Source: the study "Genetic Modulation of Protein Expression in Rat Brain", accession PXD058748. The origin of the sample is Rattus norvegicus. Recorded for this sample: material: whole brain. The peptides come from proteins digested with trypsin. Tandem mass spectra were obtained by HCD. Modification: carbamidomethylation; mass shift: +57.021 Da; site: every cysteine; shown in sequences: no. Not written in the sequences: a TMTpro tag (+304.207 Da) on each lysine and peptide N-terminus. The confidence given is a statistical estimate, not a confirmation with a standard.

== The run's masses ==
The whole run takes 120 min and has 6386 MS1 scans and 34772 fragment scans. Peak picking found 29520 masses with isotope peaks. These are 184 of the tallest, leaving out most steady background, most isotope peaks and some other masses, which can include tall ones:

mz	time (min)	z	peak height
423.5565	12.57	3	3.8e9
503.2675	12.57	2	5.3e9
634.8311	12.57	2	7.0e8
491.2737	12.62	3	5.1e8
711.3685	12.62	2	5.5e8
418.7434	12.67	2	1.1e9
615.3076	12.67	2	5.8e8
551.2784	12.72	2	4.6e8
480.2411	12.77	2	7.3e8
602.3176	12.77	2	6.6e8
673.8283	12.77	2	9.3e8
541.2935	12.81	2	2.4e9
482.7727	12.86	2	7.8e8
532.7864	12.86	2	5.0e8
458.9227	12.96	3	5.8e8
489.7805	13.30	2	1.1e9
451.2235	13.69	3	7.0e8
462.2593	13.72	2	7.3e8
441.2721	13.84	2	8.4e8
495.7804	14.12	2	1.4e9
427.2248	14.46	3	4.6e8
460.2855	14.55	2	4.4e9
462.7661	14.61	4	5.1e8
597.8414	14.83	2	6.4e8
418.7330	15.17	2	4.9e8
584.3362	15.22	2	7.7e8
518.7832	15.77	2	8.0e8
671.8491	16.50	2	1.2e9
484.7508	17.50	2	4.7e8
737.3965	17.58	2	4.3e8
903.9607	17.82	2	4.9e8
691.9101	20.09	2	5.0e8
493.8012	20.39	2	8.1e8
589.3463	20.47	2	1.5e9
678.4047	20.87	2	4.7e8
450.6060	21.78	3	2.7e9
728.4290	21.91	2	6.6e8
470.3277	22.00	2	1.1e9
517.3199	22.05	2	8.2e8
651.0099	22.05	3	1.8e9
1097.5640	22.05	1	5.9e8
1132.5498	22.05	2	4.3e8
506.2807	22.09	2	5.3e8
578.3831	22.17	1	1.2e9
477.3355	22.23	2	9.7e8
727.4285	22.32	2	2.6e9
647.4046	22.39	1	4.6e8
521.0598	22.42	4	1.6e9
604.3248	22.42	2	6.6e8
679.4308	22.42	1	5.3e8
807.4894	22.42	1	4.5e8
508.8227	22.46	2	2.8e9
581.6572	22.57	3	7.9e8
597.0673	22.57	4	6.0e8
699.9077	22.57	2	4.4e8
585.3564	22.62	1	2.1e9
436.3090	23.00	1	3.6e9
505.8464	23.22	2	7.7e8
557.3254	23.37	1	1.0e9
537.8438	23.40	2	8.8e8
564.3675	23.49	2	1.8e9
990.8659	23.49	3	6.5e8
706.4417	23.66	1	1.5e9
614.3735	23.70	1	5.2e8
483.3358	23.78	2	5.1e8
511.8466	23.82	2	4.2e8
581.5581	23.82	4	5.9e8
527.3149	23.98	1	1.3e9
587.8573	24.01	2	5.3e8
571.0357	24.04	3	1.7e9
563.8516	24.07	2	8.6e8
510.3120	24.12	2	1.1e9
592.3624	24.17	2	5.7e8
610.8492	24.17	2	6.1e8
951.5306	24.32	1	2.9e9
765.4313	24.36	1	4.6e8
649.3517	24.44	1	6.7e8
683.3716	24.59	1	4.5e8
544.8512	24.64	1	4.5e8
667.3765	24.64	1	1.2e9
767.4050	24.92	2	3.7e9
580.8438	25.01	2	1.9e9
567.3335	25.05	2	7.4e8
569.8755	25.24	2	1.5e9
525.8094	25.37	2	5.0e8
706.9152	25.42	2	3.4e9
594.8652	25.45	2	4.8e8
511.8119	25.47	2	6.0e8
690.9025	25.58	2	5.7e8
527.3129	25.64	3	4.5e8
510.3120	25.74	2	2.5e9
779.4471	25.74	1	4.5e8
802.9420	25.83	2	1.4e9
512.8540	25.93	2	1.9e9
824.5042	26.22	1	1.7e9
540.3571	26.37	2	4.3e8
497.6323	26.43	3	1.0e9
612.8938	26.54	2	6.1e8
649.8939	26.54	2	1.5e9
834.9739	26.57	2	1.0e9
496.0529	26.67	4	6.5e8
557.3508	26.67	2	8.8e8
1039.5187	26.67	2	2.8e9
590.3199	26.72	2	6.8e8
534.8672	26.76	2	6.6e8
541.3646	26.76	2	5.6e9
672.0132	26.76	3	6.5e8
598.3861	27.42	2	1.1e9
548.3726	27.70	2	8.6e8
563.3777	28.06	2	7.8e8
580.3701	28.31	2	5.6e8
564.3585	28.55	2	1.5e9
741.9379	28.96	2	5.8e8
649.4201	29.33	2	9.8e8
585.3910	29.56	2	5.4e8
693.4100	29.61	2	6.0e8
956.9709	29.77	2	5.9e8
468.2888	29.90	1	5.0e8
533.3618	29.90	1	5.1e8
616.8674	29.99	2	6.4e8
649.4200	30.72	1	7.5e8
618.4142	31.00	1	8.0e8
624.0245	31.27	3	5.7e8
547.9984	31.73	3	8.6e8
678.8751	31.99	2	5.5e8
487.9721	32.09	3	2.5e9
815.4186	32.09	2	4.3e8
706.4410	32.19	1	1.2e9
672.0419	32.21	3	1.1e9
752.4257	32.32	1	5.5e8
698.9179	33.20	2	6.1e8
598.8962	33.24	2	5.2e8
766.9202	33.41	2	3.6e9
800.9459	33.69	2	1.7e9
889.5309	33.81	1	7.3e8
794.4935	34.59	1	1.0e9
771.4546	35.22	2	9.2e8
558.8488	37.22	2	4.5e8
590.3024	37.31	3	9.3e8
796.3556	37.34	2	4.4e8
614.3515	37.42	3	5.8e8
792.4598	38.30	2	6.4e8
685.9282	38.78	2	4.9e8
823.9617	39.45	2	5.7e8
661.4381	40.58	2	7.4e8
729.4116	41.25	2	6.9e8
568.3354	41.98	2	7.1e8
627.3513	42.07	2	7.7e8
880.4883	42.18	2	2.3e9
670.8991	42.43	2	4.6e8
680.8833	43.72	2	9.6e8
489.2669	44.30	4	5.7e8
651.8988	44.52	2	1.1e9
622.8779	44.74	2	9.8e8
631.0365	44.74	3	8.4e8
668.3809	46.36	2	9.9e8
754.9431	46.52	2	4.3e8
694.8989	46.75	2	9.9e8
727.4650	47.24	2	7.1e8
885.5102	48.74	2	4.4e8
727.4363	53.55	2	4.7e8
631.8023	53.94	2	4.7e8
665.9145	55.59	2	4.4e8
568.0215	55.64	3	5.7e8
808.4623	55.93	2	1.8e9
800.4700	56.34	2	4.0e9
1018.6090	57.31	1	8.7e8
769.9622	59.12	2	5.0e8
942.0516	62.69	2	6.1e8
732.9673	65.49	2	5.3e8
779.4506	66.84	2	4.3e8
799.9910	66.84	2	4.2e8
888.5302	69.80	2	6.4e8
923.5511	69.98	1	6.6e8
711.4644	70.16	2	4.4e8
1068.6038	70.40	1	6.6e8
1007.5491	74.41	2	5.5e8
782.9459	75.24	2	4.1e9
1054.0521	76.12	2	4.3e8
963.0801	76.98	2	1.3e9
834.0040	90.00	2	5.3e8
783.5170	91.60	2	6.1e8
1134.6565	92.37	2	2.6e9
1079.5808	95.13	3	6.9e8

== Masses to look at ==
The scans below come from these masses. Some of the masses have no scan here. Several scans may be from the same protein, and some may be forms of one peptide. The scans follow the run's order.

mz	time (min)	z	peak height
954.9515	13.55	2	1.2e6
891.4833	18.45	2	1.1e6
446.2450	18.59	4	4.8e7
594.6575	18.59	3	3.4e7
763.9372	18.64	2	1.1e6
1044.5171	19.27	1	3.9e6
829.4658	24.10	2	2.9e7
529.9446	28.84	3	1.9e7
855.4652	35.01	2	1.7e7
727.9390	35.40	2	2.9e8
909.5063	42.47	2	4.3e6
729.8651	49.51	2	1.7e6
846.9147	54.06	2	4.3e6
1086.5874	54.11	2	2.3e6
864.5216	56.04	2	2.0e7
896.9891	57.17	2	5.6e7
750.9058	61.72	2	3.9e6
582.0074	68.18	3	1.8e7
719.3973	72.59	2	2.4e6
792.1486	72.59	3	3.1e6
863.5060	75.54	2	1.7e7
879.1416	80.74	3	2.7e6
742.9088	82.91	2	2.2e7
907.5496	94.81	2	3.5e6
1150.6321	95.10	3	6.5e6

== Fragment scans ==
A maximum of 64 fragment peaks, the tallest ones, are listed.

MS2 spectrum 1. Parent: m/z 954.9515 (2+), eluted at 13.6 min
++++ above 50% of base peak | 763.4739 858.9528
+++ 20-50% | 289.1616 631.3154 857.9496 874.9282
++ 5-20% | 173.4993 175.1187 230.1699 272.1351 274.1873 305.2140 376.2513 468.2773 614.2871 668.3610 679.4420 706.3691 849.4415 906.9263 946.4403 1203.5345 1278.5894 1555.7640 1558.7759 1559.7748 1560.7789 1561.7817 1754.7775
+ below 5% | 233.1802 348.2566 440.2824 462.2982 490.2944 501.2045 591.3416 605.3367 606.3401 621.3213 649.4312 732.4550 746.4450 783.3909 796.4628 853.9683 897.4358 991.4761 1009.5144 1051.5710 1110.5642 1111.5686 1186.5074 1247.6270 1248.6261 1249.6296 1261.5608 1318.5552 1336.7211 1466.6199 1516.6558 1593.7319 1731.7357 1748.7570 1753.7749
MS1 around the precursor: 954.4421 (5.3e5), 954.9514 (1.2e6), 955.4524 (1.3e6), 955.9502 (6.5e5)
Best match: ANTDNGNATDINDNR - very strong
Annotation:
- y1+, 175.1187
- y2-NH3+, 272.1351
- y2+, 289.1616
- tag ion, 305.2140
- a1+, 348.2566
- b1+, 376.2513
- a2+, 462.2982
- b2+, 490.2944
- y4-NH3+, 501.2045
- b3+, 591.3416
- y5-NH3+, 614.2871
- y5+, 631.3154
- b4+, 706.3691
- parent-NH3++, 946.4403
- b7+, 991.4761
- y11-NH3+, 1186.5074
- y11+, 1203.5345
- b10-NH3+, 1261.5608
- b10+, 1278.5894
- y12+, 1318.5552

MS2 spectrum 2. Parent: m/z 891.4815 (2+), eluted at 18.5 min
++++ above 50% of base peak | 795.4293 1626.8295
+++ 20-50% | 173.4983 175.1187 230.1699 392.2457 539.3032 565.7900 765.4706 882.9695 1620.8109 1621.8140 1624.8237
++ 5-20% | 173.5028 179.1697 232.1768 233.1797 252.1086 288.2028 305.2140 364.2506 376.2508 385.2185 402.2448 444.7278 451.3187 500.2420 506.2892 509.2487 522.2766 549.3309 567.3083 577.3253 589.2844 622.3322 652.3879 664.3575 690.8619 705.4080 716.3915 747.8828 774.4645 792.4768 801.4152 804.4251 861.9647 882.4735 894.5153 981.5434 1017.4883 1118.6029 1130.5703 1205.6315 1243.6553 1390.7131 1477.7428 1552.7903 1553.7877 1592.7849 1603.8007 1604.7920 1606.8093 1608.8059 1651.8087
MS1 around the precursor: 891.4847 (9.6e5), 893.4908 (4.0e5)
Best match: SGGASHSELIHNLR - very strong
Annotation:
- y1+, 175.1187
- internal-HN, 252.1086
- y2+, 288.2028
- tag ion, 305.2140
- a1+, 364.2506
- y3-NH3+, 385.2185
- b1+, 392.2457
- y3+, 402.2448
- b7++, 444.7278
- b8-H2O++, 500.2420
- b3+, 506.2892
- b8++, 509.2487
- y4-NH3+, 522.2766
- y4+, 539.3032
- a4+, 549.3309
- b9++, 565.7900
- b4+, 577.3253
- b10++, 622.3322
- y5+, 652.3879
- b5+, 664.3575
- b11++, 690.8619
- b12++, 747.8828
- y6+, 765.4706
- b6+, 801.4152
- b13++, 804.4251
- parent-H2O++, 882.4735
- parent-NH3++, 882.9695
- y7+, 894.5153
- y8+, 981.5434
- b8+, 1017.4883
- y9+, 1118.6029
- b9+, 1130.5703
- y10+, 1205.6315
- b10+, 1243.6553
- y13+, 1390.7131
- b12-NH3+, 1477.7428

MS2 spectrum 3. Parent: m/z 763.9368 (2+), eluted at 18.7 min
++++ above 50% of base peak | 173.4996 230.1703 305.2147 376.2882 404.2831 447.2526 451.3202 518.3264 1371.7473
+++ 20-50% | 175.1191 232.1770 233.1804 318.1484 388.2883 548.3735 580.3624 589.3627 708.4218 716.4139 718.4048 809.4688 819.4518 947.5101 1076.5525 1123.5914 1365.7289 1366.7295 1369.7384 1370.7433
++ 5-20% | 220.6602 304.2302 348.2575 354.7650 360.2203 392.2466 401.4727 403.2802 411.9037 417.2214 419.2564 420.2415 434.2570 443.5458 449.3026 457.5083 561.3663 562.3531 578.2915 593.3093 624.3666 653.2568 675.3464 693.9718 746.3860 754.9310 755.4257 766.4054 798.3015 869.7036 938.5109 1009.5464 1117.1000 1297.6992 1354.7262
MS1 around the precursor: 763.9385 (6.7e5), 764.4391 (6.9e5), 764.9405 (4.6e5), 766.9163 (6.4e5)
Best match: VNAETQEK - very strong
Annotation:
- tag ion, 305.2147
- a1+, 376.2882
- b1+, 404.2831
- y1+, 451.3202
- b2+, 518.3264
- a3+, 561.3663
- y2-H2O+, 562.3531
- y2+, 580.3624
- b3+, 589.3627
- y3+, 708.4218
- b4+, 718.4048
- parent-H2O++, 754.9310
- parent-NH3++, 755.4257
- y4+, 809.4688
- b5+, 819.4518
- y5+, 938.5109
- b6+, 947.5101
- y6+, 1009.5464
- b7+, 1076.5525
- y7+, 1123.5914

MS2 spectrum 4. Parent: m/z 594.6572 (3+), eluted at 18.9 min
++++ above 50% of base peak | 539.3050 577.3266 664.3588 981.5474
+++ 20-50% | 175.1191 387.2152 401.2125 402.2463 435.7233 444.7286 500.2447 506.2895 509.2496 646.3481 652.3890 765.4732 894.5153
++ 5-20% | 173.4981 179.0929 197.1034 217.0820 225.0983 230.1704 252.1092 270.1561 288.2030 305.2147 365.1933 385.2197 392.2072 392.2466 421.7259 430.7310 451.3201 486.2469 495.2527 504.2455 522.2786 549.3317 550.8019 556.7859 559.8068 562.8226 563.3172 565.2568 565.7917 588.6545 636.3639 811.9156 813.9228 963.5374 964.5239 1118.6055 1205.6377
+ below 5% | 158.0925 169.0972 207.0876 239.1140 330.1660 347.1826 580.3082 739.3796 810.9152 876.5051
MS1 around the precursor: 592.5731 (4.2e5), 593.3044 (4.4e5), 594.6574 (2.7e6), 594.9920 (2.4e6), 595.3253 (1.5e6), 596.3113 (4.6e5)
The same neutral mass as scan 2, in a different charge state and at about the same time. Shared peaks include that scan's y3+, y4+, y5+, y6+, y7+, y8+, y9+ and y10+.
Best match: SGGASHSELIHNLR - very strong
Annotation:
- y1-NH3+, 158.0925
- y1+, 175.1191
- internal-SH-CO, 197.1034
- internal-SH-H2O, 207.0876
- internal-SE, 217.0820
- internal-SH, 225.0983
- internal-HN, 252.1092
- y4++, 270.1561
- y2+, 288.2030
- tag ion, 305.2147
- internal-SEL, 330.1660
- internal-IHN, 365.1933
- y3-NH3+, 385.2197
- b6-H2O++, 392.2072
- b1+, 392.2466
- b6++, 401.2125
- y3+, 402.2463
- b7-H2O++, 435.7233
- b7++, 444.7286
- b8-H2O++, 500.2447
- b3+, 506.2895
- b8++, 509.2496
- y4-NH3+, 522.2786
- y4+, 539.3050
- a4+, 549.3317
- y9-H2O++, 550.8019
- b9-H2O++, 556.7859
- y9++, 559.8068
- b9++, 565.7917
- b4+, 577.3266
- parent-H2O+++, 588.6545
- a5+, 636.3639
- b5-H2O+, 646.3481
- y5+, 652.3890
- b5+, 664.3588
- y6+, 765.4732
- y7-H2O+, 876.5051
- y7+, 894.5153
- y8-H2O+, 963.5374
- y8-NH3+, 964.5239
- y8+, 981.5474
- y9+, 1118.6055
- y10+, 1205.6377

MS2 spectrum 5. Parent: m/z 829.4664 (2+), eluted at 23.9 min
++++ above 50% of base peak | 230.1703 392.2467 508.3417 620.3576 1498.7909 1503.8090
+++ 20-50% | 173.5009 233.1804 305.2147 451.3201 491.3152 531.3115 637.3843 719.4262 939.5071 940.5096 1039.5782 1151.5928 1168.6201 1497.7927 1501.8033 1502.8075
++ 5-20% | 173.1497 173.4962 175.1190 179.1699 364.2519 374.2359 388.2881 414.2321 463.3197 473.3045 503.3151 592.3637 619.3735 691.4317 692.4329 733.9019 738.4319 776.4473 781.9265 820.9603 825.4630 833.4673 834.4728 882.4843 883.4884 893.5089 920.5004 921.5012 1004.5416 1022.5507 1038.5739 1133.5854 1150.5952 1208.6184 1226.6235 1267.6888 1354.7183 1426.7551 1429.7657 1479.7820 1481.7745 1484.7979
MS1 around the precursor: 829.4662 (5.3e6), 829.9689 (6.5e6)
Best match: SVEVGGSTEGK - very strong
Annotation:
- tag ion, 305.2147
- a1+, 364.2519
- b1+, 392.2467
- y1+, 451.3201
- a2+, 463.3197
- b2-H2O+, 473.3045
- b2+, 491.3152
- y2+, 508.3417
- a3+, 592.3637
- y3-H2O+, 619.3735
- b3+, 620.3576
- y3+, 637.3843
- a4+, 691.4317
- b4+, 719.4262
- y4+, 738.4319
- b5+, 776.4473
- parent-NH3++, 820.9603
- y5+, 825.4630
- b6+, 833.4673
- y6+, 882.4843
- b7+, 920.5004
- y7-H2O+, 921.5012
- y7+, 939.5071
- y7+ iso1, 940.5096
- y8+, 1038.5739
- b9+, 1150.5952

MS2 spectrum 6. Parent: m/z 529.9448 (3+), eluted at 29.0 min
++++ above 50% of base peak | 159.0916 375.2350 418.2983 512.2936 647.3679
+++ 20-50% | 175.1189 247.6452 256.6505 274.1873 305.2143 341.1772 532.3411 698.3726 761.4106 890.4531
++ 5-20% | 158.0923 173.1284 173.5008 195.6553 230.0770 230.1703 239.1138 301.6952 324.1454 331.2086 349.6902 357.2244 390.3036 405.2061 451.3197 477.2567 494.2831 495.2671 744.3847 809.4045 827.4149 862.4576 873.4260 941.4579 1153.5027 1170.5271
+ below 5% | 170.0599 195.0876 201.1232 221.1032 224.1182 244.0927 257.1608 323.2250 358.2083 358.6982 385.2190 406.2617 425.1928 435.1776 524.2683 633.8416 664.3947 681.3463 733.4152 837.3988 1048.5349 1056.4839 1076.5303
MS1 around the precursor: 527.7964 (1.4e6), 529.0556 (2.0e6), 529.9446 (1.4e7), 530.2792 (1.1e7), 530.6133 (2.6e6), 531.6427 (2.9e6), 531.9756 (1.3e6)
Best match: LNDNEWHTVR - very strong
Annotation:
- y1-NH3+, 158.0923
- immonium W, 159.0916
- internal-TV-CO, 173.1284
- y1+, 175.1189
- internal-TV, 201.1232
- internal-HT-H2O, 221.1032
- internal-ND, 230.0770
- internal-HT, 239.1138
- internal-NE, 244.0927
- y4-H2O++, 247.6452
- y4++, 256.6505
- y2-NH3+, 257.1608
- y2+, 274.1873
- tag ion, 305.2143
- internal-WH, 324.1454
- y5-NH3++, 341.1772
- y5++, 349.6902
- y3-H2O+, 357.2244
- y3-NH3+, 358.2083
- y3+, 375.2350
- a1+, 390.3036
- y6-H2O++, 405.2061
- b1+, 418.2983
- internal-WHT, 425.1928
- y4-H2O+, 494.2831
- y4-NH3+, 495.2671
- y4+, 512.2936
- parent-NH3+++, 524.2683
- b2+, 532.3411
- b3+, 647.3679
- y5-NH3+, 681.3463
- y5+, 698.3726
- a4+, 733.4152
- b4-NH3+, 744.3847
- b4+, 761.4106
- y6-H2O+, 809.4045
- y6+, 827.4149
- a5+, 862.4576
- b5-NH3+, 873.4260
- b5+, 890.4531
- y7+, 941.4579
- a6+, 1048.5349
- y8+, 1056.4839
- b6+, 1076.5303
- y9-NH3+, 1153.5027
- y9+, 1170.5271

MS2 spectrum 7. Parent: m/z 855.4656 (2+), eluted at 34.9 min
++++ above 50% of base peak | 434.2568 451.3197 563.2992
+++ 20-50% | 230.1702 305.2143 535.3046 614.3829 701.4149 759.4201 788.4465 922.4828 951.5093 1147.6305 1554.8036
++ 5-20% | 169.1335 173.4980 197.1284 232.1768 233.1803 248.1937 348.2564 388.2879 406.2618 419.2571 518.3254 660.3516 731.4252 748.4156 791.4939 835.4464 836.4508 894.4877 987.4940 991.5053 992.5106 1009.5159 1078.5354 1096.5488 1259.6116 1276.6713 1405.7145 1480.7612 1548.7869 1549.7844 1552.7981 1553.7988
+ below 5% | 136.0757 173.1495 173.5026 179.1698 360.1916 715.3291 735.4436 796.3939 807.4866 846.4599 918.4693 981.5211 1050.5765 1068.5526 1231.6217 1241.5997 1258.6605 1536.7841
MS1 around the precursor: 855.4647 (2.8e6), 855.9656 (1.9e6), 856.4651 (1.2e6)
Best match: EEPVYSSYK - very strong
Annotation:
- immonium Y, 136.0757
- internal-PV-CO, 169.1335
- internal-PV, 197.1284
- tag ion, 305.2143
- internal-PVY, 360.1916
- a1+, 406.2618
- b1+, 434.2568
- y1+, 451.3197
- a2+, 535.3046
- b2+, 563.2992
- y2+, 614.3829
- b3+, 660.3516
- y3+, 701.4149
- a4+, 731.4252
- b4+, 759.4201
- y4+, 788.4465
- parent-H2O++, 846.4599
- a5+, 894.4877
- b5+, 922.4828
- y5+, 951.5093
- a6+, 981.5211
- b6-H2O+, 991.5053
- b6-H2O+ iso1, 992.5106
- b6+, 1009.5159
- y6+, 1050.5765
- a7+, 1068.5526
- b7-H2O+, 1078.5354
- b7+, 1096.5488
- y7+, 1147.6305
- a8+, 1231.6217
- b8-H2O+, 1241.5997
- y8-H2O+, 1258.6605
- b8+, 1259.6116
- y8+, 1276.6713

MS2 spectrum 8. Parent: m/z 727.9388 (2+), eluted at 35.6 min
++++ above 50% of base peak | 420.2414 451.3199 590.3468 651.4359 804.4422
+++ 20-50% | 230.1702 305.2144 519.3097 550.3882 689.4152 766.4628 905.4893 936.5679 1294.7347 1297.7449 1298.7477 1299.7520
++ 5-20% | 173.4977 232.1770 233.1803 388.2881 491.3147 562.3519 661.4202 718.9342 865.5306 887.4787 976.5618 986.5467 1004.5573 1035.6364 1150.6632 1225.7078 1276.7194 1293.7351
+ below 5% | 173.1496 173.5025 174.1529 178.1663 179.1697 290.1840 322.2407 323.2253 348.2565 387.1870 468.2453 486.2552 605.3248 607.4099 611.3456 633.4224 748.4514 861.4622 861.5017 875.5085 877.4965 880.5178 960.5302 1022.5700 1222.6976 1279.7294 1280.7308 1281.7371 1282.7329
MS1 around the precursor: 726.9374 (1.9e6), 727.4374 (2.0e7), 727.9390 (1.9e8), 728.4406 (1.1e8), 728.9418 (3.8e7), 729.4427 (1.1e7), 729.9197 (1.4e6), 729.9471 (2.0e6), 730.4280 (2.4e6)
Best match: DVAVDTVK - very strong
Annotation:
- tag ion, 305.2144
- internal-AVDT, 387.1870
- b1+, 420.2414
- y1+, 451.3199
- a2+, 491.3147
- b2+, 519.3097
- y2+, 550.3882
- a3+, 562.3519
- b3+, 590.3468
- y3-H2O+, 633.4224
- y3+, 651.4359
- a4+, 661.4202
- b4+, 689.4152
- parent-H2O++, 718.9342
- y4-H2O+, 748.4514
- y4+, 766.4628
- b5+, 804.4422
- y5+, 865.5306
- a6+, 877.4965
- b6-H2O+, 887.4787
- b6+, 905.4893
- y6+, 936.5679
- a7+, 976.5618
- b7-H2O+, 986.5467
- b7+, 1004.5573
- y7+, 1035.6364

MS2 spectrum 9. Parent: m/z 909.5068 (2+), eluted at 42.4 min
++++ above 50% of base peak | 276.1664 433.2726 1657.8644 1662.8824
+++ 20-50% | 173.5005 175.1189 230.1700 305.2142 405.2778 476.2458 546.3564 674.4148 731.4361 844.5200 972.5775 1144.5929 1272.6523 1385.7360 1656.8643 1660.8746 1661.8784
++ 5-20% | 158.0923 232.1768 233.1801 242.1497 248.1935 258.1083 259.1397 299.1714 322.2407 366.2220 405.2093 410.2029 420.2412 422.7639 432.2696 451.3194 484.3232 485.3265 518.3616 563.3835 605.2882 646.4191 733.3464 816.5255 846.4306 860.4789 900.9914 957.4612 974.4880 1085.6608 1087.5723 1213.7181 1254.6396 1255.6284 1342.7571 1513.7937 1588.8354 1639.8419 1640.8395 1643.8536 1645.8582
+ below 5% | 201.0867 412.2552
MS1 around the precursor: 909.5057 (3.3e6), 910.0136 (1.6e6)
Best match: QLQGIQIQEAETR - very strong
Annotation:
- y1-NH3+, 158.0923
- y1+, 175.1189
- internal-EA, 201.0867
- internal-LQ, 242.1497
- internal-QE, 258.1083
- y2-NH3+, 259.1397
- y2+, 276.1664
- internal-LQG, 299.1714
- tag ion, 305.2142
- y3+, 405.2093
- a1+, 405.2778
- internal-LQGI, 412.2552
- b1+, 433.2726
- y4+, 476.2458
- a2+, 518.3616
- b2+, 546.3564
- y5+, 605.2882
- a3+, 646.4191
- b3+, 674.4148
- b4+, 731.4361
- y6+, 733.3464
- a5+, 816.5255
- b5+, 844.5200
- y7+, 846.4306
- parent-NH3++, 900.9914
- y8-NH3+, 957.4612
- b6+, 972.5775
- y8+, 974.4880
- b7+, 1085.6608
- y9+, 1087.5723
- y10+, 1144.5929
- b8+, 1213.7181
- y11-H2O+, 1254.6396
- y11-NH3+, 1255.6284
- y11+, 1272.6523
- b9+, 1342.7571
- y12+, 1385.7360

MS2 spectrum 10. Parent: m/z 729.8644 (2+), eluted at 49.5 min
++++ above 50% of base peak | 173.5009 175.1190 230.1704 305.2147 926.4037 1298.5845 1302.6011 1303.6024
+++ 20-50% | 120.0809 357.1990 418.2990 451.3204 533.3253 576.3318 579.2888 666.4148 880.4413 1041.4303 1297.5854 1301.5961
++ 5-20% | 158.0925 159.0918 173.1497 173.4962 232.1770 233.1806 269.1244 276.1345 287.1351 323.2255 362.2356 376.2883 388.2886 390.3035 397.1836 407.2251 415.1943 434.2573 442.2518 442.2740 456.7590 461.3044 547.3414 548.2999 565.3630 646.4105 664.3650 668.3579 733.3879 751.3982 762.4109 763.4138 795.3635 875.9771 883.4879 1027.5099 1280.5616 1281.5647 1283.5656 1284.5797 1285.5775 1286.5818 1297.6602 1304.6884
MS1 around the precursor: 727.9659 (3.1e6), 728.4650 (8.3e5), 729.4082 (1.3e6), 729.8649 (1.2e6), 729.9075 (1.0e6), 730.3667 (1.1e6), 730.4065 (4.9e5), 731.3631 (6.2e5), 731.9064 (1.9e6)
Best match: LDMSEFQER - very strong
Annotation:
- immonium F, 120.0809
- y1-NH3+, 158.0925
- y1+, 175.1190
- y2-NH3+, 287.1351
- tag ion, 305.2147
- a1+, 390.3035
- y3-NH3+, 415.1943
- b1+, 418.2990
- b2+, 533.3253
- y4+, 579.2888
- b3+, 664.3650
- b4-H2O+, 733.3879
- b4+, 751.3982
- y6+, 795.3635
- b5+, 880.4413
- y7+, 926.4037
- b6+, 1027.5099
- y8+, 1041.4303

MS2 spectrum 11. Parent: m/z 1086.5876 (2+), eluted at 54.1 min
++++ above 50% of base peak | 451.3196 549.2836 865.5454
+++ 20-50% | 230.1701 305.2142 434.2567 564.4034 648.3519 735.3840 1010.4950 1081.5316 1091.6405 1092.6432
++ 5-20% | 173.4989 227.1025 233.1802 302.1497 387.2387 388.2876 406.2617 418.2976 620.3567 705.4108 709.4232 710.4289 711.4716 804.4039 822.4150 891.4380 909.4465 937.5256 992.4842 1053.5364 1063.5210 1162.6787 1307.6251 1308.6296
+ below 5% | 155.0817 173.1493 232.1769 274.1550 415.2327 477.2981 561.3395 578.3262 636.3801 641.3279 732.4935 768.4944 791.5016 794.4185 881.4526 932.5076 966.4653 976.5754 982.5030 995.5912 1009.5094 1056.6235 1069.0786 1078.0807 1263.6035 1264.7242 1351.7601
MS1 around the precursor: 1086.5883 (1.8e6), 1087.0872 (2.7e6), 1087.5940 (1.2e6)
Best match: EDVSSSTAPEPGFLK - very strong
Annotation:
- internal-PG, 155.0817
- internal-PE, 227.1025
- internal-PGF, 302.1497
- tag ion, 305.2142
- a1+, 406.2617
- internal-PGFL, 415.2327
- b1+, 434.2567
- y1+, 451.3196
- b2+, 549.2836
- y2+, 564.4034
- a3+, 620.3567
- internal-PEPGFL, 641.3279
- b3+, 648.3519
- y3+, 711.4716
- b4+, 735.3840
- y4+, 768.4944
- a5+, 794.4185
- b5-H2O+, 804.4039
- b5+, 822.4150
- y5+, 865.5454
- a6+, 881.4526
- b6-H2O+, 891.4380
- b6+, 909.4465
- y6-H2O+, 976.5754
- a7+, 982.5030
- b7-H2O+, 992.4842
- b7+, 1010.4950
- a8+, 1053.5364
- b8-H2O+, 1063.5210
- parent-NH3++, 1078.0807
- b8+, 1081.5316
- y7+, 1091.6405
- y8+, 1162.6787
- b10+, 1307.6251
- b10+ iso1, 1308.6296

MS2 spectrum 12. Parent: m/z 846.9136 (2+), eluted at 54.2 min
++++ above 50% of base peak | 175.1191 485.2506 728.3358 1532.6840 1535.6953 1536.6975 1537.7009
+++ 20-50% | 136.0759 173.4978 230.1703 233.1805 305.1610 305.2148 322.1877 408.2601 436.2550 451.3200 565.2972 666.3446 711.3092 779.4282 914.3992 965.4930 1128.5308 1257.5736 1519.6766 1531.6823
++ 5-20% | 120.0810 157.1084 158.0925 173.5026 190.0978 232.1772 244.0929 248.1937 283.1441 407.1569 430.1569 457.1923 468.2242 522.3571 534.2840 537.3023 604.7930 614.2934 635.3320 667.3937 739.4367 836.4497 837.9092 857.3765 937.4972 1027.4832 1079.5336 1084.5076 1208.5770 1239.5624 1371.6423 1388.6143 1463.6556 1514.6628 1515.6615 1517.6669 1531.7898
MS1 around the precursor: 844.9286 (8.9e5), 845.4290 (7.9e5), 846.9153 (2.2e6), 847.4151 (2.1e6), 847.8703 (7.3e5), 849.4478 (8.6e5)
Best match: METLGENEYFR - very strong
Annotation:
- immonium F, 120.0810
- immonium Y, 136.0759
- y1-H2O+, 157.1084
- y1-NH3+, 158.0925
- y1+, 175.1191
- internal-EN, 244.0929
- y2-NH3+, 305.1610
- tag ion, 305.2148
- y2+, 322.1877
- internal-NEY, 407.1569
- a1+, 408.2601
- internal-GENE, 430.1569
- b1+, 436.2550
- y3-NH3+, 468.2242
- y3+, 485.2506
- a2+, 537.3023
- b2+, 565.2972
- y4+, 614.2934
- b3+, 666.3446
- y5-NH3+, 711.3092
- y5+, 728.3358
- b4+, 779.4282
- b5+, 836.4497
- parent-H2O++, 837.9092
- y6+, 857.3765
- y7+, 914.3992
- a6+, 937.4972
- b6+, 965.4930
- y8+, 1027.4832
- b7+, 1079.5336
- y9+, 1128.5308
- b8+, 1208.5770
- y10-H2O+, 1239.5624
- y10+, 1257.5736
- b9+, 1371.6423

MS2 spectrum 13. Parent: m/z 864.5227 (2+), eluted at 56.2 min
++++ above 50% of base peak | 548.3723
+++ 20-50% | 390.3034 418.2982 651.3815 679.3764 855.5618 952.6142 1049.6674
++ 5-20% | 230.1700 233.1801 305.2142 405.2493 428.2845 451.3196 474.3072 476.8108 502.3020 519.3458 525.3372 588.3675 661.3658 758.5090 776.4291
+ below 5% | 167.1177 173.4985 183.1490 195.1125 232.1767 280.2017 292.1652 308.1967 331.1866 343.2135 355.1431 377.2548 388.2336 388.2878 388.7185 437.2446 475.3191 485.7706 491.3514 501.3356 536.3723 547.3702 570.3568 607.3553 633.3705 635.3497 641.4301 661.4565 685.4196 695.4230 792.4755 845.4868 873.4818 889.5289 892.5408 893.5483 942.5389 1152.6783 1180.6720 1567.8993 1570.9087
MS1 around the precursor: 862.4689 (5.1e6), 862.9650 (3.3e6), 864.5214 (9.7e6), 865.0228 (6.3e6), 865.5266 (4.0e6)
Best match: ITCPPPPIPK - very strong
Annotation:
- internal-PP-CO, 167.1177
- internal-PP, 195.1125
- internal-PPP, 292.1652
- tag ion, 305.2142
- internal-PPI, 308.1967
- internal-CPP, 355.1431
- a1+, 390.3034
- internal-PPPI, 405.2493
- b1+, 418.2982
- y5++, 428.2845
- y1+, 451.3196
- y6++, 476.8108
- a2+, 491.3514
- b2-H2O+, 501.3356
- internal-PPPPI, 502.3020
- b2+, 519.3458
- y7++, 525.3372
- y2+, 548.3723
- a3+, 651.3815
- b3-H2O+, 661.3658
- y3+, 661.4565
- b3+, 679.3764
- y4+, 758.5090
- b4+, 776.4291
- a5+, 845.4868
- y5+, 855.5618
- b5+, 873.4818
- y6+, 952.6142
- y7+, 1049.6674
- a8+, 1152.6783
- b8+, 1180.6720

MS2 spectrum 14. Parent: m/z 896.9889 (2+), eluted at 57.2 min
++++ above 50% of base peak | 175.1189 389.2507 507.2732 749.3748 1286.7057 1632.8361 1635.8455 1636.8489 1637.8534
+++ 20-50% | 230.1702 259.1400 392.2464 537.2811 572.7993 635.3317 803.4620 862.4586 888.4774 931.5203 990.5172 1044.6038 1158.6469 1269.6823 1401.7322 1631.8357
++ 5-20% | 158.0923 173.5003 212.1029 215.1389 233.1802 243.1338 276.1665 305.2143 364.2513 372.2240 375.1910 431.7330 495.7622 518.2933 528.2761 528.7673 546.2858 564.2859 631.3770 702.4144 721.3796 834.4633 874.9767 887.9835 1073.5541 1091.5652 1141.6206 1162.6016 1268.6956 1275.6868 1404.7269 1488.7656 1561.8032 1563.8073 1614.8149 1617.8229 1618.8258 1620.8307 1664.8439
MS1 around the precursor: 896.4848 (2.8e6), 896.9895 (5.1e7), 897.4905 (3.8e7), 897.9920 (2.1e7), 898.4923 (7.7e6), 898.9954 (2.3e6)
Best match: SDQNLQTALELTR - very strong
Annotation:
- y1-NH3+, 158.0923
- y1+, 175.1189
- internal-LT, 215.1389
- internal-LE, 243.1338
- y2-NH3+, 259.1400
- y2+, 276.1665
- tag ion, 305.2143
- a1+, 364.2513
- y3-NH3+, 372.2240
- y3+, 389.2507
- b1+, 392.2464
- b2+, 507.2732
- y4+, 518.2933
- y5+, 631.3770
- b3+, 635.3317
- y6+, 702.4144
- a4+, 721.3796
- b4+, 749.3748
- y7+, 803.4620
- a5+, 834.4633
- b5+, 862.4586
- parent-H2O++, 887.9835
- parent-NH3++, 888.4774
- y8+, 931.5203
- b6+, 990.5172
- y9+, 1044.6038
- b7-H2O+, 1073.5541
- b7+, 1091.5652
- y10-NH3+, 1141.6206
- y10+, 1158.6469
- b8+, 1162.6016
- y11-H2O+, 1268.6956
- y11-NH3+, 1269.6823
- b9+, 1275.6868
- y11+, 1286.7057
- y12+, 1401.7322
- b10+, 1404.7269

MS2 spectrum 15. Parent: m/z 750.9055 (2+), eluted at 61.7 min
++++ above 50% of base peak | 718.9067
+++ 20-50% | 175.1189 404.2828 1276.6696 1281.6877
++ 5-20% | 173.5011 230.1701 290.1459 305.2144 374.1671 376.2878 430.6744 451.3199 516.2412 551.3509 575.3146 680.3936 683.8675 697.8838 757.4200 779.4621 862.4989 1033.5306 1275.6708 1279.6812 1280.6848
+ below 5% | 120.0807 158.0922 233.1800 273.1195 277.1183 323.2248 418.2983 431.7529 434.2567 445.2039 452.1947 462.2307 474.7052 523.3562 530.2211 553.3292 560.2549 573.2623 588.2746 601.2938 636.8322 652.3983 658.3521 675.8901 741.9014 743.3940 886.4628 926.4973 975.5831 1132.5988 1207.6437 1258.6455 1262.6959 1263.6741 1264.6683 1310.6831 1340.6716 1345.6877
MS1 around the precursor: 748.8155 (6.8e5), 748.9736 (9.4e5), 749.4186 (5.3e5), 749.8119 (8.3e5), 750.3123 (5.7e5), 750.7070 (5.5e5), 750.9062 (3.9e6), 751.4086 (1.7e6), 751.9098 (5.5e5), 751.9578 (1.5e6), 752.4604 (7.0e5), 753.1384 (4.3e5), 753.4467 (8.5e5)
Best match: VFEVM(+15.99)LATDR - very strong
Annotation:
- immonium F, 120.0807
- y1-NH3+, 158.0922
- y1+, 175.1189
- y2-NH3+, 273.1195
- y2+, 290.1459
- tag ion, 305.2144
- y3-NH3+, 374.1671
- a1+, 376.2878
- b1+, 404.2828
- y4-NH3+, 445.2039
- y4+, 462.2307
- a2+, 523.3562
- b2+, 551.3509
- y5+, 575.3146
- a3+, 652.3983
- y6-CH4SO+, 658.3521
- b3+, 680.3936
- parent-CH4SO++, 718.9067
- parent-H2O++, 741.9014
- y7-CH4SO+, 757.4200
- b4+, 779.4621
- b5-CH4SO+, 862.4989
- y8-CH4SO+, 886.4628
- b5+, 926.4973
- b6-CH4SO+, 975.5831
- y9-CH4SO+, 1033.5306
- b9-CH4SO+, 1262.6959

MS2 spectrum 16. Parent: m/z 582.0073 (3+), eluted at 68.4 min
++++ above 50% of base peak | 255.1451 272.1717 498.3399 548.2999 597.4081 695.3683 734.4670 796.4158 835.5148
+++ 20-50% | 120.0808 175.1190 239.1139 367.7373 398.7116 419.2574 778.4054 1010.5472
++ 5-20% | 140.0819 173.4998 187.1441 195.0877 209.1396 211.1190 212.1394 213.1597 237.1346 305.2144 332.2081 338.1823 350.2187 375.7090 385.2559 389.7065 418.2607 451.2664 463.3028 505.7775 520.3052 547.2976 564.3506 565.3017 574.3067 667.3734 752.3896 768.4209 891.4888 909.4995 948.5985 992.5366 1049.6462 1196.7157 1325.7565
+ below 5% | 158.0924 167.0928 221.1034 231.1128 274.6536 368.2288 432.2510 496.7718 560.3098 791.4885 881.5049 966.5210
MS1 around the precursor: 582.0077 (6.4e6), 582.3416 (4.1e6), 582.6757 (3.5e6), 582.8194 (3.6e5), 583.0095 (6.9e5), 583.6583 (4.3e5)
Best match: NEFTITHVLIPR - very strong
Annotation:
- immonium F, 120.0808
- y1-NH3+, 158.0924
- y1+, 175.1190
- internal-HV-CO, 209.1396
- internal-TH-CO, 211.1190
- internal-VL, 213.1597
- internal-TH-H2O, 221.1034
- internal-HV, 237.1346
- internal-TH, 239.1139
- y2-NH3+, 255.1451
- y2+, 272.1717
- tag ion, 305.2144
- internal-THV, 338.1823
- internal-HVL, 350.2187
- y6++, 367.7373
- y3-NH3+, 368.2288
- y3+, 385.2559
- y7++, 418.2607
- b1+, 419.2574
- internal-ITHV, 451.2664
- internal-HVLI, 463.3028
- y4+, 498.3399
- a2+, 520.3052
- b2+, 548.2999
- b7-H2O++, 565.3017
- b7++, 574.3067
- y5+, 597.4081
- a3+, 667.3734
- b3+, 695.3683
- y6+, 734.4670
- a4+, 768.4209
- b4-H2O+, 778.4054
- b4+, 796.4158
- y7+, 835.5148
- a5+, 881.5049
- b5-H2O+, 891.4888
- b5+, 909.4995
- y8+, 948.5985
- b6-H2O+, 992.5366
- b6+, 1010.5472
- y9+, 1049.6462
- y10+, 1196.7157
- y11+, 1325.7565

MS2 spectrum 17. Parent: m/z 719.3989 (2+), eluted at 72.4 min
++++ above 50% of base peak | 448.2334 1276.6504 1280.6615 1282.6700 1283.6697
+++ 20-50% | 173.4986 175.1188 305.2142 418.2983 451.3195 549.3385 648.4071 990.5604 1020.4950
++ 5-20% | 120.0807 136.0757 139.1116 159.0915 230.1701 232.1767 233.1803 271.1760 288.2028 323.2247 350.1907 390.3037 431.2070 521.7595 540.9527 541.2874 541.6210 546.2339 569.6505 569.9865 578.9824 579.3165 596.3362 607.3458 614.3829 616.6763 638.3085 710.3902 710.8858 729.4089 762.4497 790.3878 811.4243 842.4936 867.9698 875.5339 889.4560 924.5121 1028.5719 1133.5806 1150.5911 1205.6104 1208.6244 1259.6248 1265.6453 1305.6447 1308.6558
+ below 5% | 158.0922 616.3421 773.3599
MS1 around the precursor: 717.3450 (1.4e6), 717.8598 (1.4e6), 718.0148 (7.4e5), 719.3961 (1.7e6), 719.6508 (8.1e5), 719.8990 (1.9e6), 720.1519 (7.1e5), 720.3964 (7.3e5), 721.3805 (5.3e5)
Best match: LMVNLDCIR - very strong
Annotation:
- y1-NH3+, 158.0922
- y1+, 175.1188
- y2-NH3+, 271.1760
- y2+, 288.2028
- tag ion, 305.2142
- a1+, 390.3037
- b1+, 418.2983
- y3-NH3+, 431.2070
- y3+, 448.2334
- y4-NH3+, 546.2339
- b2+, 549.3385
- b3+, 648.4071
- parent-H2O++, 710.3902
- parent-NH3++, 710.8858
- b4+, 762.4497
- y6-NH3+, 773.3599
- y6+, 790.3878
- b5+, 875.5339
- y7+, 889.4560
- b6+, 990.5604
- y8+, 1020.4950
- b7+, 1150.5911

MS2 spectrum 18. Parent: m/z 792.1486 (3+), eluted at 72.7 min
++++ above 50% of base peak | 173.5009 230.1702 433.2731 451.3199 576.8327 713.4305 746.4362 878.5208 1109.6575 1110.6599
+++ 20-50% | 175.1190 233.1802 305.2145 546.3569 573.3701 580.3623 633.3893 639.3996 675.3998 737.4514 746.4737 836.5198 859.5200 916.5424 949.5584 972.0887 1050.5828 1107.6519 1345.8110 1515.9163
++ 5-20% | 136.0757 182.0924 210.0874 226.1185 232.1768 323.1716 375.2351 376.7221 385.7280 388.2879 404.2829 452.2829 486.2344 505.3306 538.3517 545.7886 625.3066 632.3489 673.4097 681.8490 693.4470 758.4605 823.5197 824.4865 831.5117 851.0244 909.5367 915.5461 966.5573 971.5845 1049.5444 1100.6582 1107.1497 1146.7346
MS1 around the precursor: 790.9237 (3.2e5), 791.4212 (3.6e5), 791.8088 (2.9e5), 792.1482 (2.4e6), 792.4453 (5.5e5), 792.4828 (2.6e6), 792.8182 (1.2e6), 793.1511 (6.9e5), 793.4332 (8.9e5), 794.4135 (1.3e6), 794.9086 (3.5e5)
Best match: QLEALGLAEKPQLVTR - very strong
Annotation:
- y1+, 175.1190
- tag ion, 305.2145
- y3+, 375.2351
- b1+, 433.2731
- b2+, 546.3569
- y7++, 573.3701
- internal-AEK, 633.3893
- y9++, 673.4097
- b3+, 675.3998
- y6+, 713.4305
- b4+, 746.4362
- internal-LAEK, 746.4737
- y11++, 758.4605
- b10++, 831.5117
- b5+, 859.5200
- b6+, 916.5424
- y15++, 971.5845
- y15++ iso1, 972.0887
- b8+, 1100.6582
- y9+, 1345.8110
- y11+, 1515.9163

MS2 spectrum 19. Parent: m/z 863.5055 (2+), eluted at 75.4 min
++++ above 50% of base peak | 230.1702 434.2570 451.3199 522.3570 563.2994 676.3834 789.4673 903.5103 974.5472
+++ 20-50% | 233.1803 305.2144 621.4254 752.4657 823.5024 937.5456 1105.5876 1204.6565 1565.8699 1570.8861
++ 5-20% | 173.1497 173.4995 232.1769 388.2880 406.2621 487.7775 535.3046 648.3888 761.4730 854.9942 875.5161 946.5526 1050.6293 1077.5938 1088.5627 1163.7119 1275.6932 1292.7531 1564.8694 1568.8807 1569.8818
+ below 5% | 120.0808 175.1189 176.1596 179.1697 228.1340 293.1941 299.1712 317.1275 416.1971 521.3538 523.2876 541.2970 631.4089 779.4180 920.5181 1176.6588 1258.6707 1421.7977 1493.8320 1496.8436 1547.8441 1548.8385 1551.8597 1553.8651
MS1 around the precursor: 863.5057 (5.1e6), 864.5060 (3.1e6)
Best match: EELLNAMVAK - very strong
Annotation:
- internal-LN, 228.1340
- internal-LNA, 299.1712
- tag ion, 305.2144
- internal-NAM, 317.1275
- a1+, 406.2621
- internal-NAMV, 416.1971
- b1+, 434.2570
- y1+, 451.3199
- y2+, 522.3570
- a2+, 535.3046
- b2+, 563.2994
- y3+, 621.4254
- a3+, 648.3888
- b3+, 676.3834
- y4+, 752.4657
- a4+, 761.4730
- b4+, 789.4673
- y5+, 823.5024
- parent-NH3++, 854.9942
- a5+, 875.5161
- b5+, 903.5103
- y6-NH3+, 920.5181
- y6+, 937.5456
- a6+, 946.5526
- b6+, 974.5472
- y7+, 1050.6293
- a7+, 1077.5938
- b7-NH3+, 1088.5627
- b7+, 1105.5876
- y8+, 1163.7119
- a8+, 1176.6588
- b8+, 1204.6565
- b9-NH3+, 1258.6707
- b9+, 1275.6932
- y9+, 1292.7531

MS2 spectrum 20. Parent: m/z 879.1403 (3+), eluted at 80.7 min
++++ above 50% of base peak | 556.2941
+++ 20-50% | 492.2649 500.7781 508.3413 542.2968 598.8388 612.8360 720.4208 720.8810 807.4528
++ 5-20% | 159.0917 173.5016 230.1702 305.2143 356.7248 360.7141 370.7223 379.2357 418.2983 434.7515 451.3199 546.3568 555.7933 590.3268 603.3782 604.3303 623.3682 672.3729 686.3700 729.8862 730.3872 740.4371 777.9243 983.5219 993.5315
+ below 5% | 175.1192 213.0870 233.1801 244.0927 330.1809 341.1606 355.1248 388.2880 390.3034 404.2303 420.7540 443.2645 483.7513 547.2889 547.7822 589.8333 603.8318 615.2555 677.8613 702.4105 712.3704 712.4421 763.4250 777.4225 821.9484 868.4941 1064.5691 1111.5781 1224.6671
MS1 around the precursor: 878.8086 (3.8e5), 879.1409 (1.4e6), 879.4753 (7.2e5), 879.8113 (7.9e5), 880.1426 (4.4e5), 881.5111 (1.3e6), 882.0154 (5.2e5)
Best match: LQGHQDQIFSLAWSPDGK - very strong
Annotation:
- immonium W, 159.0917
- internal-PD, 213.0870
- internal-QD, 244.0927
- tag ion, 305.2143
- y4++, 360.7141
- b4++, 370.7223
- a1+, 390.3034
- y5++, 404.2303
- b1+, 418.2983
- b5++, 434.7515
- y1+, 451.3199
- b6-NH3++, 483.7513
- b6++, 492.2649
- y2+, 508.3413
- b2+, 546.3568
- b7-H2O++, 547.2889
- b7-NH3++, 547.7822
- b7++, 556.2941
- b3+, 603.3782
- b8-H2O++, 603.8318
- b8++, 612.8360
- y3+, 623.3682
- b9-NH3++, 677.8613
- b9++, 686.3700
- y4-H2O+, 702.4105
- a4+, 712.4421
- y4+, 720.4208
- b10-H2O++, 720.8810
- b10++, 729.8862
- b10++ iso1, 730.3872
- b4+, 740.4371
- b11-H2O++, 777.4225
- y5+, 807.4528
- b12++, 821.9484
- b5+, 868.4941
- b6+, 983.5219
- y6+, 993.5315
- y7+, 1064.5691
- b7+, 1111.5781
- b8+, 1224.6671

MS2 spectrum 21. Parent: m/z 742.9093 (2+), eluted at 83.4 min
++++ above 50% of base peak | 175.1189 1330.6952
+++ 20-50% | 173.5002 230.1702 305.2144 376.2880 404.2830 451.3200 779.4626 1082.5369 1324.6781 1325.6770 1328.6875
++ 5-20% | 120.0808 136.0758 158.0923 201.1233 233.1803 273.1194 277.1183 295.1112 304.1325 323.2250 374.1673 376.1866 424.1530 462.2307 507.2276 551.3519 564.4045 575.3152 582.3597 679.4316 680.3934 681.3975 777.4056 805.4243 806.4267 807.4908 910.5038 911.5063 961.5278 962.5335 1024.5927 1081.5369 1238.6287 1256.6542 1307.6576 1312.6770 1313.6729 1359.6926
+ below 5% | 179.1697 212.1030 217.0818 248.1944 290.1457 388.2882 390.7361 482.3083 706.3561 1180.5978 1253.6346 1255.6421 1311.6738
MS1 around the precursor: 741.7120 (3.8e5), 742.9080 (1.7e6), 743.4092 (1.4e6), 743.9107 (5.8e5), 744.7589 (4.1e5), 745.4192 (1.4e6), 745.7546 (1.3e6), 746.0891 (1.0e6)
Against scan 15, the neutral mass is about 15.99 Da lighter. The peaks in common include scan 15's b1+, b2+, b3+, b4+, y1+, y2+, y4+ and y5+. Shifted by that mass: scan 15's b5+ to 910.5038.
Best match: VFEVMLATDR - very strong
Annotation:
- immonium F, 120.0808
- y1-NH3+, 158.0923
- y1+, 175.1189
- y2-NH3+, 273.1194
- y2+, 290.1457
- tag ion, 305.2144
- y3-NH3+, 374.1673
- internal-FEV, 376.1866
- a1+, 376.2880
- b1+, 404.2830
- y4+, 462.2307
- internal-FEVM, 507.2276
- b2+, 551.3519
- y5+, 575.3152
- b3+, 680.3934
- y6+, 706.3561
- b4+, 779.4626
- y7+, 805.4243
- b5+, 910.5038
- y9+, 1081.5369

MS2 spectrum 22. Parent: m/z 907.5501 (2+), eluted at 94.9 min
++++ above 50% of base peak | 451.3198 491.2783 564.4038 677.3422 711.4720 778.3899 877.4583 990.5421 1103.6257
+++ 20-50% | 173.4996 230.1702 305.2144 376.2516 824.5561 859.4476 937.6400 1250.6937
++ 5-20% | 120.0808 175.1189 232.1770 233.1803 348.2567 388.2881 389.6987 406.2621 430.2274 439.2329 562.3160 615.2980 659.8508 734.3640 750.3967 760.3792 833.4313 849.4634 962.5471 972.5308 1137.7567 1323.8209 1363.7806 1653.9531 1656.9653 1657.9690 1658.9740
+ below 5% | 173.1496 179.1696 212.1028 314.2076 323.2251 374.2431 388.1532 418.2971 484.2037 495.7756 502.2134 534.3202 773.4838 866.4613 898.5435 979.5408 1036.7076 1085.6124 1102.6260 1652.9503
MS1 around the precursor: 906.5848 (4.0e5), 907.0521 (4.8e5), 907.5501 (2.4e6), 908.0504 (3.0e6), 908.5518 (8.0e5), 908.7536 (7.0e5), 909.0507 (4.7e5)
Best match: ADADTVLLFLK - very strong
Annotation:
- immonium F, 120.0808
- tag ion, 305.2144
- internal-TVL, 314.2076
- a1+, 348.2567
- internal-LLF, 374.2431
- b1+, 376.2516
- y1+, 451.3198
- b2+, 491.2783
- a3+, 534.3202
- b3+, 562.3160
- y2+, 564.4038
- b4+, 677.3422
- y3+, 711.4720
- a5+, 750.3967
- b5-H2O+, 760.3792
- b5+, 778.3899
- y4+, 824.5561
- a6+, 849.4634
- b6-H2O+, 859.4476
- b6+, 877.4583
- parent-H2O++, 898.5435
- y5+, 937.6400
- a7+, 962.5471
- b7-H2O+, 972.5308
- b7+, 990.5421
- y6+, 1036.7076
- b8-H2O+, 1085.6124
- b8+, 1103.6257
- y7+, 1137.7567
- b9+, 1250.6937
- y9+, 1323.8209
- b10+, 1363.7806

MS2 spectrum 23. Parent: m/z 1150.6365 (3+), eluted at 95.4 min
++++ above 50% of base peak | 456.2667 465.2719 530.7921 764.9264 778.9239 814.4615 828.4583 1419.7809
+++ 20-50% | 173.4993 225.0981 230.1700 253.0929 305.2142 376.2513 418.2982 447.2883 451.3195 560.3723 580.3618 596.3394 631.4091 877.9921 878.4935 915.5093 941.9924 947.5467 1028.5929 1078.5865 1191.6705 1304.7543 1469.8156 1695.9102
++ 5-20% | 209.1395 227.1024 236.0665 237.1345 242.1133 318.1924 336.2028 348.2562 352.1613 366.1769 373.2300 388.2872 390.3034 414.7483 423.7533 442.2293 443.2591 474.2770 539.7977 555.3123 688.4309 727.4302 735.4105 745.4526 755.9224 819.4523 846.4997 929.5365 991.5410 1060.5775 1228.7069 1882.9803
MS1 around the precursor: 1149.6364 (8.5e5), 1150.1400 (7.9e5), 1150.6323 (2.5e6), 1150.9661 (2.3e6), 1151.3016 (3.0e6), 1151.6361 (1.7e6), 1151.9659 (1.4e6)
Best match: AALAGGTTMIIDHVVPEPGSSLLTSFEK - very strong
Annotation:
- internal-HV-CO, 209.1395
- internal-DH-CO, 225.0981
- internal-PE, 227.1024
- internal-HV, 237.1345
- internal-PGS, 242.1133
- internal-DH, 253.0929
- tag ion, 305.2142
- internal-HVV, 336.2028
- a1+, 348.2562
- internal-DHV, 352.1613
- internal-IDH, 366.1769
- b1+, 376.2513
- internal-PGSSL, 442.2293
- b2+, 447.2883
- y1+, 451.3195
- internal-PGSSLL, 555.3123
- b3+, 560.3723
- y2+, 580.3618
- b4+, 631.4091
- b5+, 688.4309
- y3+, 727.4302
- y11++, 735.4105
- b6+, 745.4526
- b13++, 778.9239
- y4+, 814.4615
- b14-H2O++, 819.4523
- b14++, 828.4583
- b7+, 846.4997
- b15++, 877.9921
- b15++ iso1, 878.4935
- y5+, 915.5093
- b8-H2O+, 929.5365
- b8+, 947.5467
- y6+, 1028.5929
- b9-H2O+, 1060.5775
- b9+, 1078.5865
- b10+, 1191.6705
- y8+, 1228.7069
- b11+, 1304.7543
- b12+, 1419.7809
- y11+, 1469.8156
- y13+, 1695.9102

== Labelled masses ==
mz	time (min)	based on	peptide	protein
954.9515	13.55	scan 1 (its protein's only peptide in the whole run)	ANTDNGNATDINDNR	Kif5a (rests on one peptide)
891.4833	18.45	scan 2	SGGASHSELIHNLR	Pcmt1
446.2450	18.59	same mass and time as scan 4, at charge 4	SGGASHSELIHNLR	Pcmt1
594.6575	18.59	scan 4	SGGASHSELIHNLR	Pcmt1
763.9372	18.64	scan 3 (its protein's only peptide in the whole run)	VNAETQEK	Golga1 (rests on one peptide)
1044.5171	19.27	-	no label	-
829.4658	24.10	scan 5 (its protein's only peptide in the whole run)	SVEVGGSTEGK	Slc23a2 (rests on one peptide)
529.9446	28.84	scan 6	LNDNEWHTVR	Nrxn3 (or a close relative)
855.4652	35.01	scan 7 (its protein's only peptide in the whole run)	EEPVYSSYK	Ano10 (rests on one peptide)
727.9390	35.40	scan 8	DVAVDTVK	Synj1
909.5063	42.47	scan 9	QLQGIQIQEAETR	Rabep1
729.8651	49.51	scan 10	LDMSEFQER	RCG39494, isoform CRA_b (A6I6V5)
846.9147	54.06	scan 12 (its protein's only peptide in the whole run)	METLGENEYFR	Cbl (rests on one peptide)
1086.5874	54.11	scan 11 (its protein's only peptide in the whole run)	EDVSSSTAPEPGFLK	Lyst (rests on one peptide)
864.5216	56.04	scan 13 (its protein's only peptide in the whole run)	ITCPPPPIPK	Apoh (rests on one peptide)
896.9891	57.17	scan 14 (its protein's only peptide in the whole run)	SDQNLQTALELTR	Ipo7 (rests on one peptide)
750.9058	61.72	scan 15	VFEVM(+15.99)LATDR	Pcmt1
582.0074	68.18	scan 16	NEFTITHVLIPR	Stambp
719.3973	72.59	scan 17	LMVNLDCIR	Nrxn3
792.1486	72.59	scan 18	QLEALGLAEKPQLVTR	Synj1
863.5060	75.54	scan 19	EELLNAMVAK	Coro7
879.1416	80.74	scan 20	LQGHQDQIFSLAWSPDGK	Coro7
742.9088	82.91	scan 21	VFEVMLATDR	Pcmt1
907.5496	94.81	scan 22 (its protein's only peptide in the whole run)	ADADTVLLFLK	Sacs (rests on one peptide)
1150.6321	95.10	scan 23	AALAGGTTMIIDHVVPEPGSSLLTSFEK	Crmp1

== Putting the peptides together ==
- Scans 2, 4, 15 and 21: 2 peptides of Protein-L-isoaspartate(D-aspartate) O-methyltransferase (Pcmt1, P22062). These scans cover residues 5-18 and 28-37 of its 227 residues.
- Scans 6 and 17: 2 peptides of Neurexin-3 (Nrxn3, Q07310). These scans cover residues 749-757 and 775-784 of its 1578 residues. 1 of the peptides could also come from a close relative.
- Scans 8 and 18: 2 peptides of Synaptojanin-1 (Synj1, Q62910). These scans cover residues 405-420 and 652-659 of its 1574 residues.
- Scans 19 and 20: 2 peptides of Coronin-7 (Coro7, O35828). These scans cover residues 630-647 and 891-900 of its 922 residues.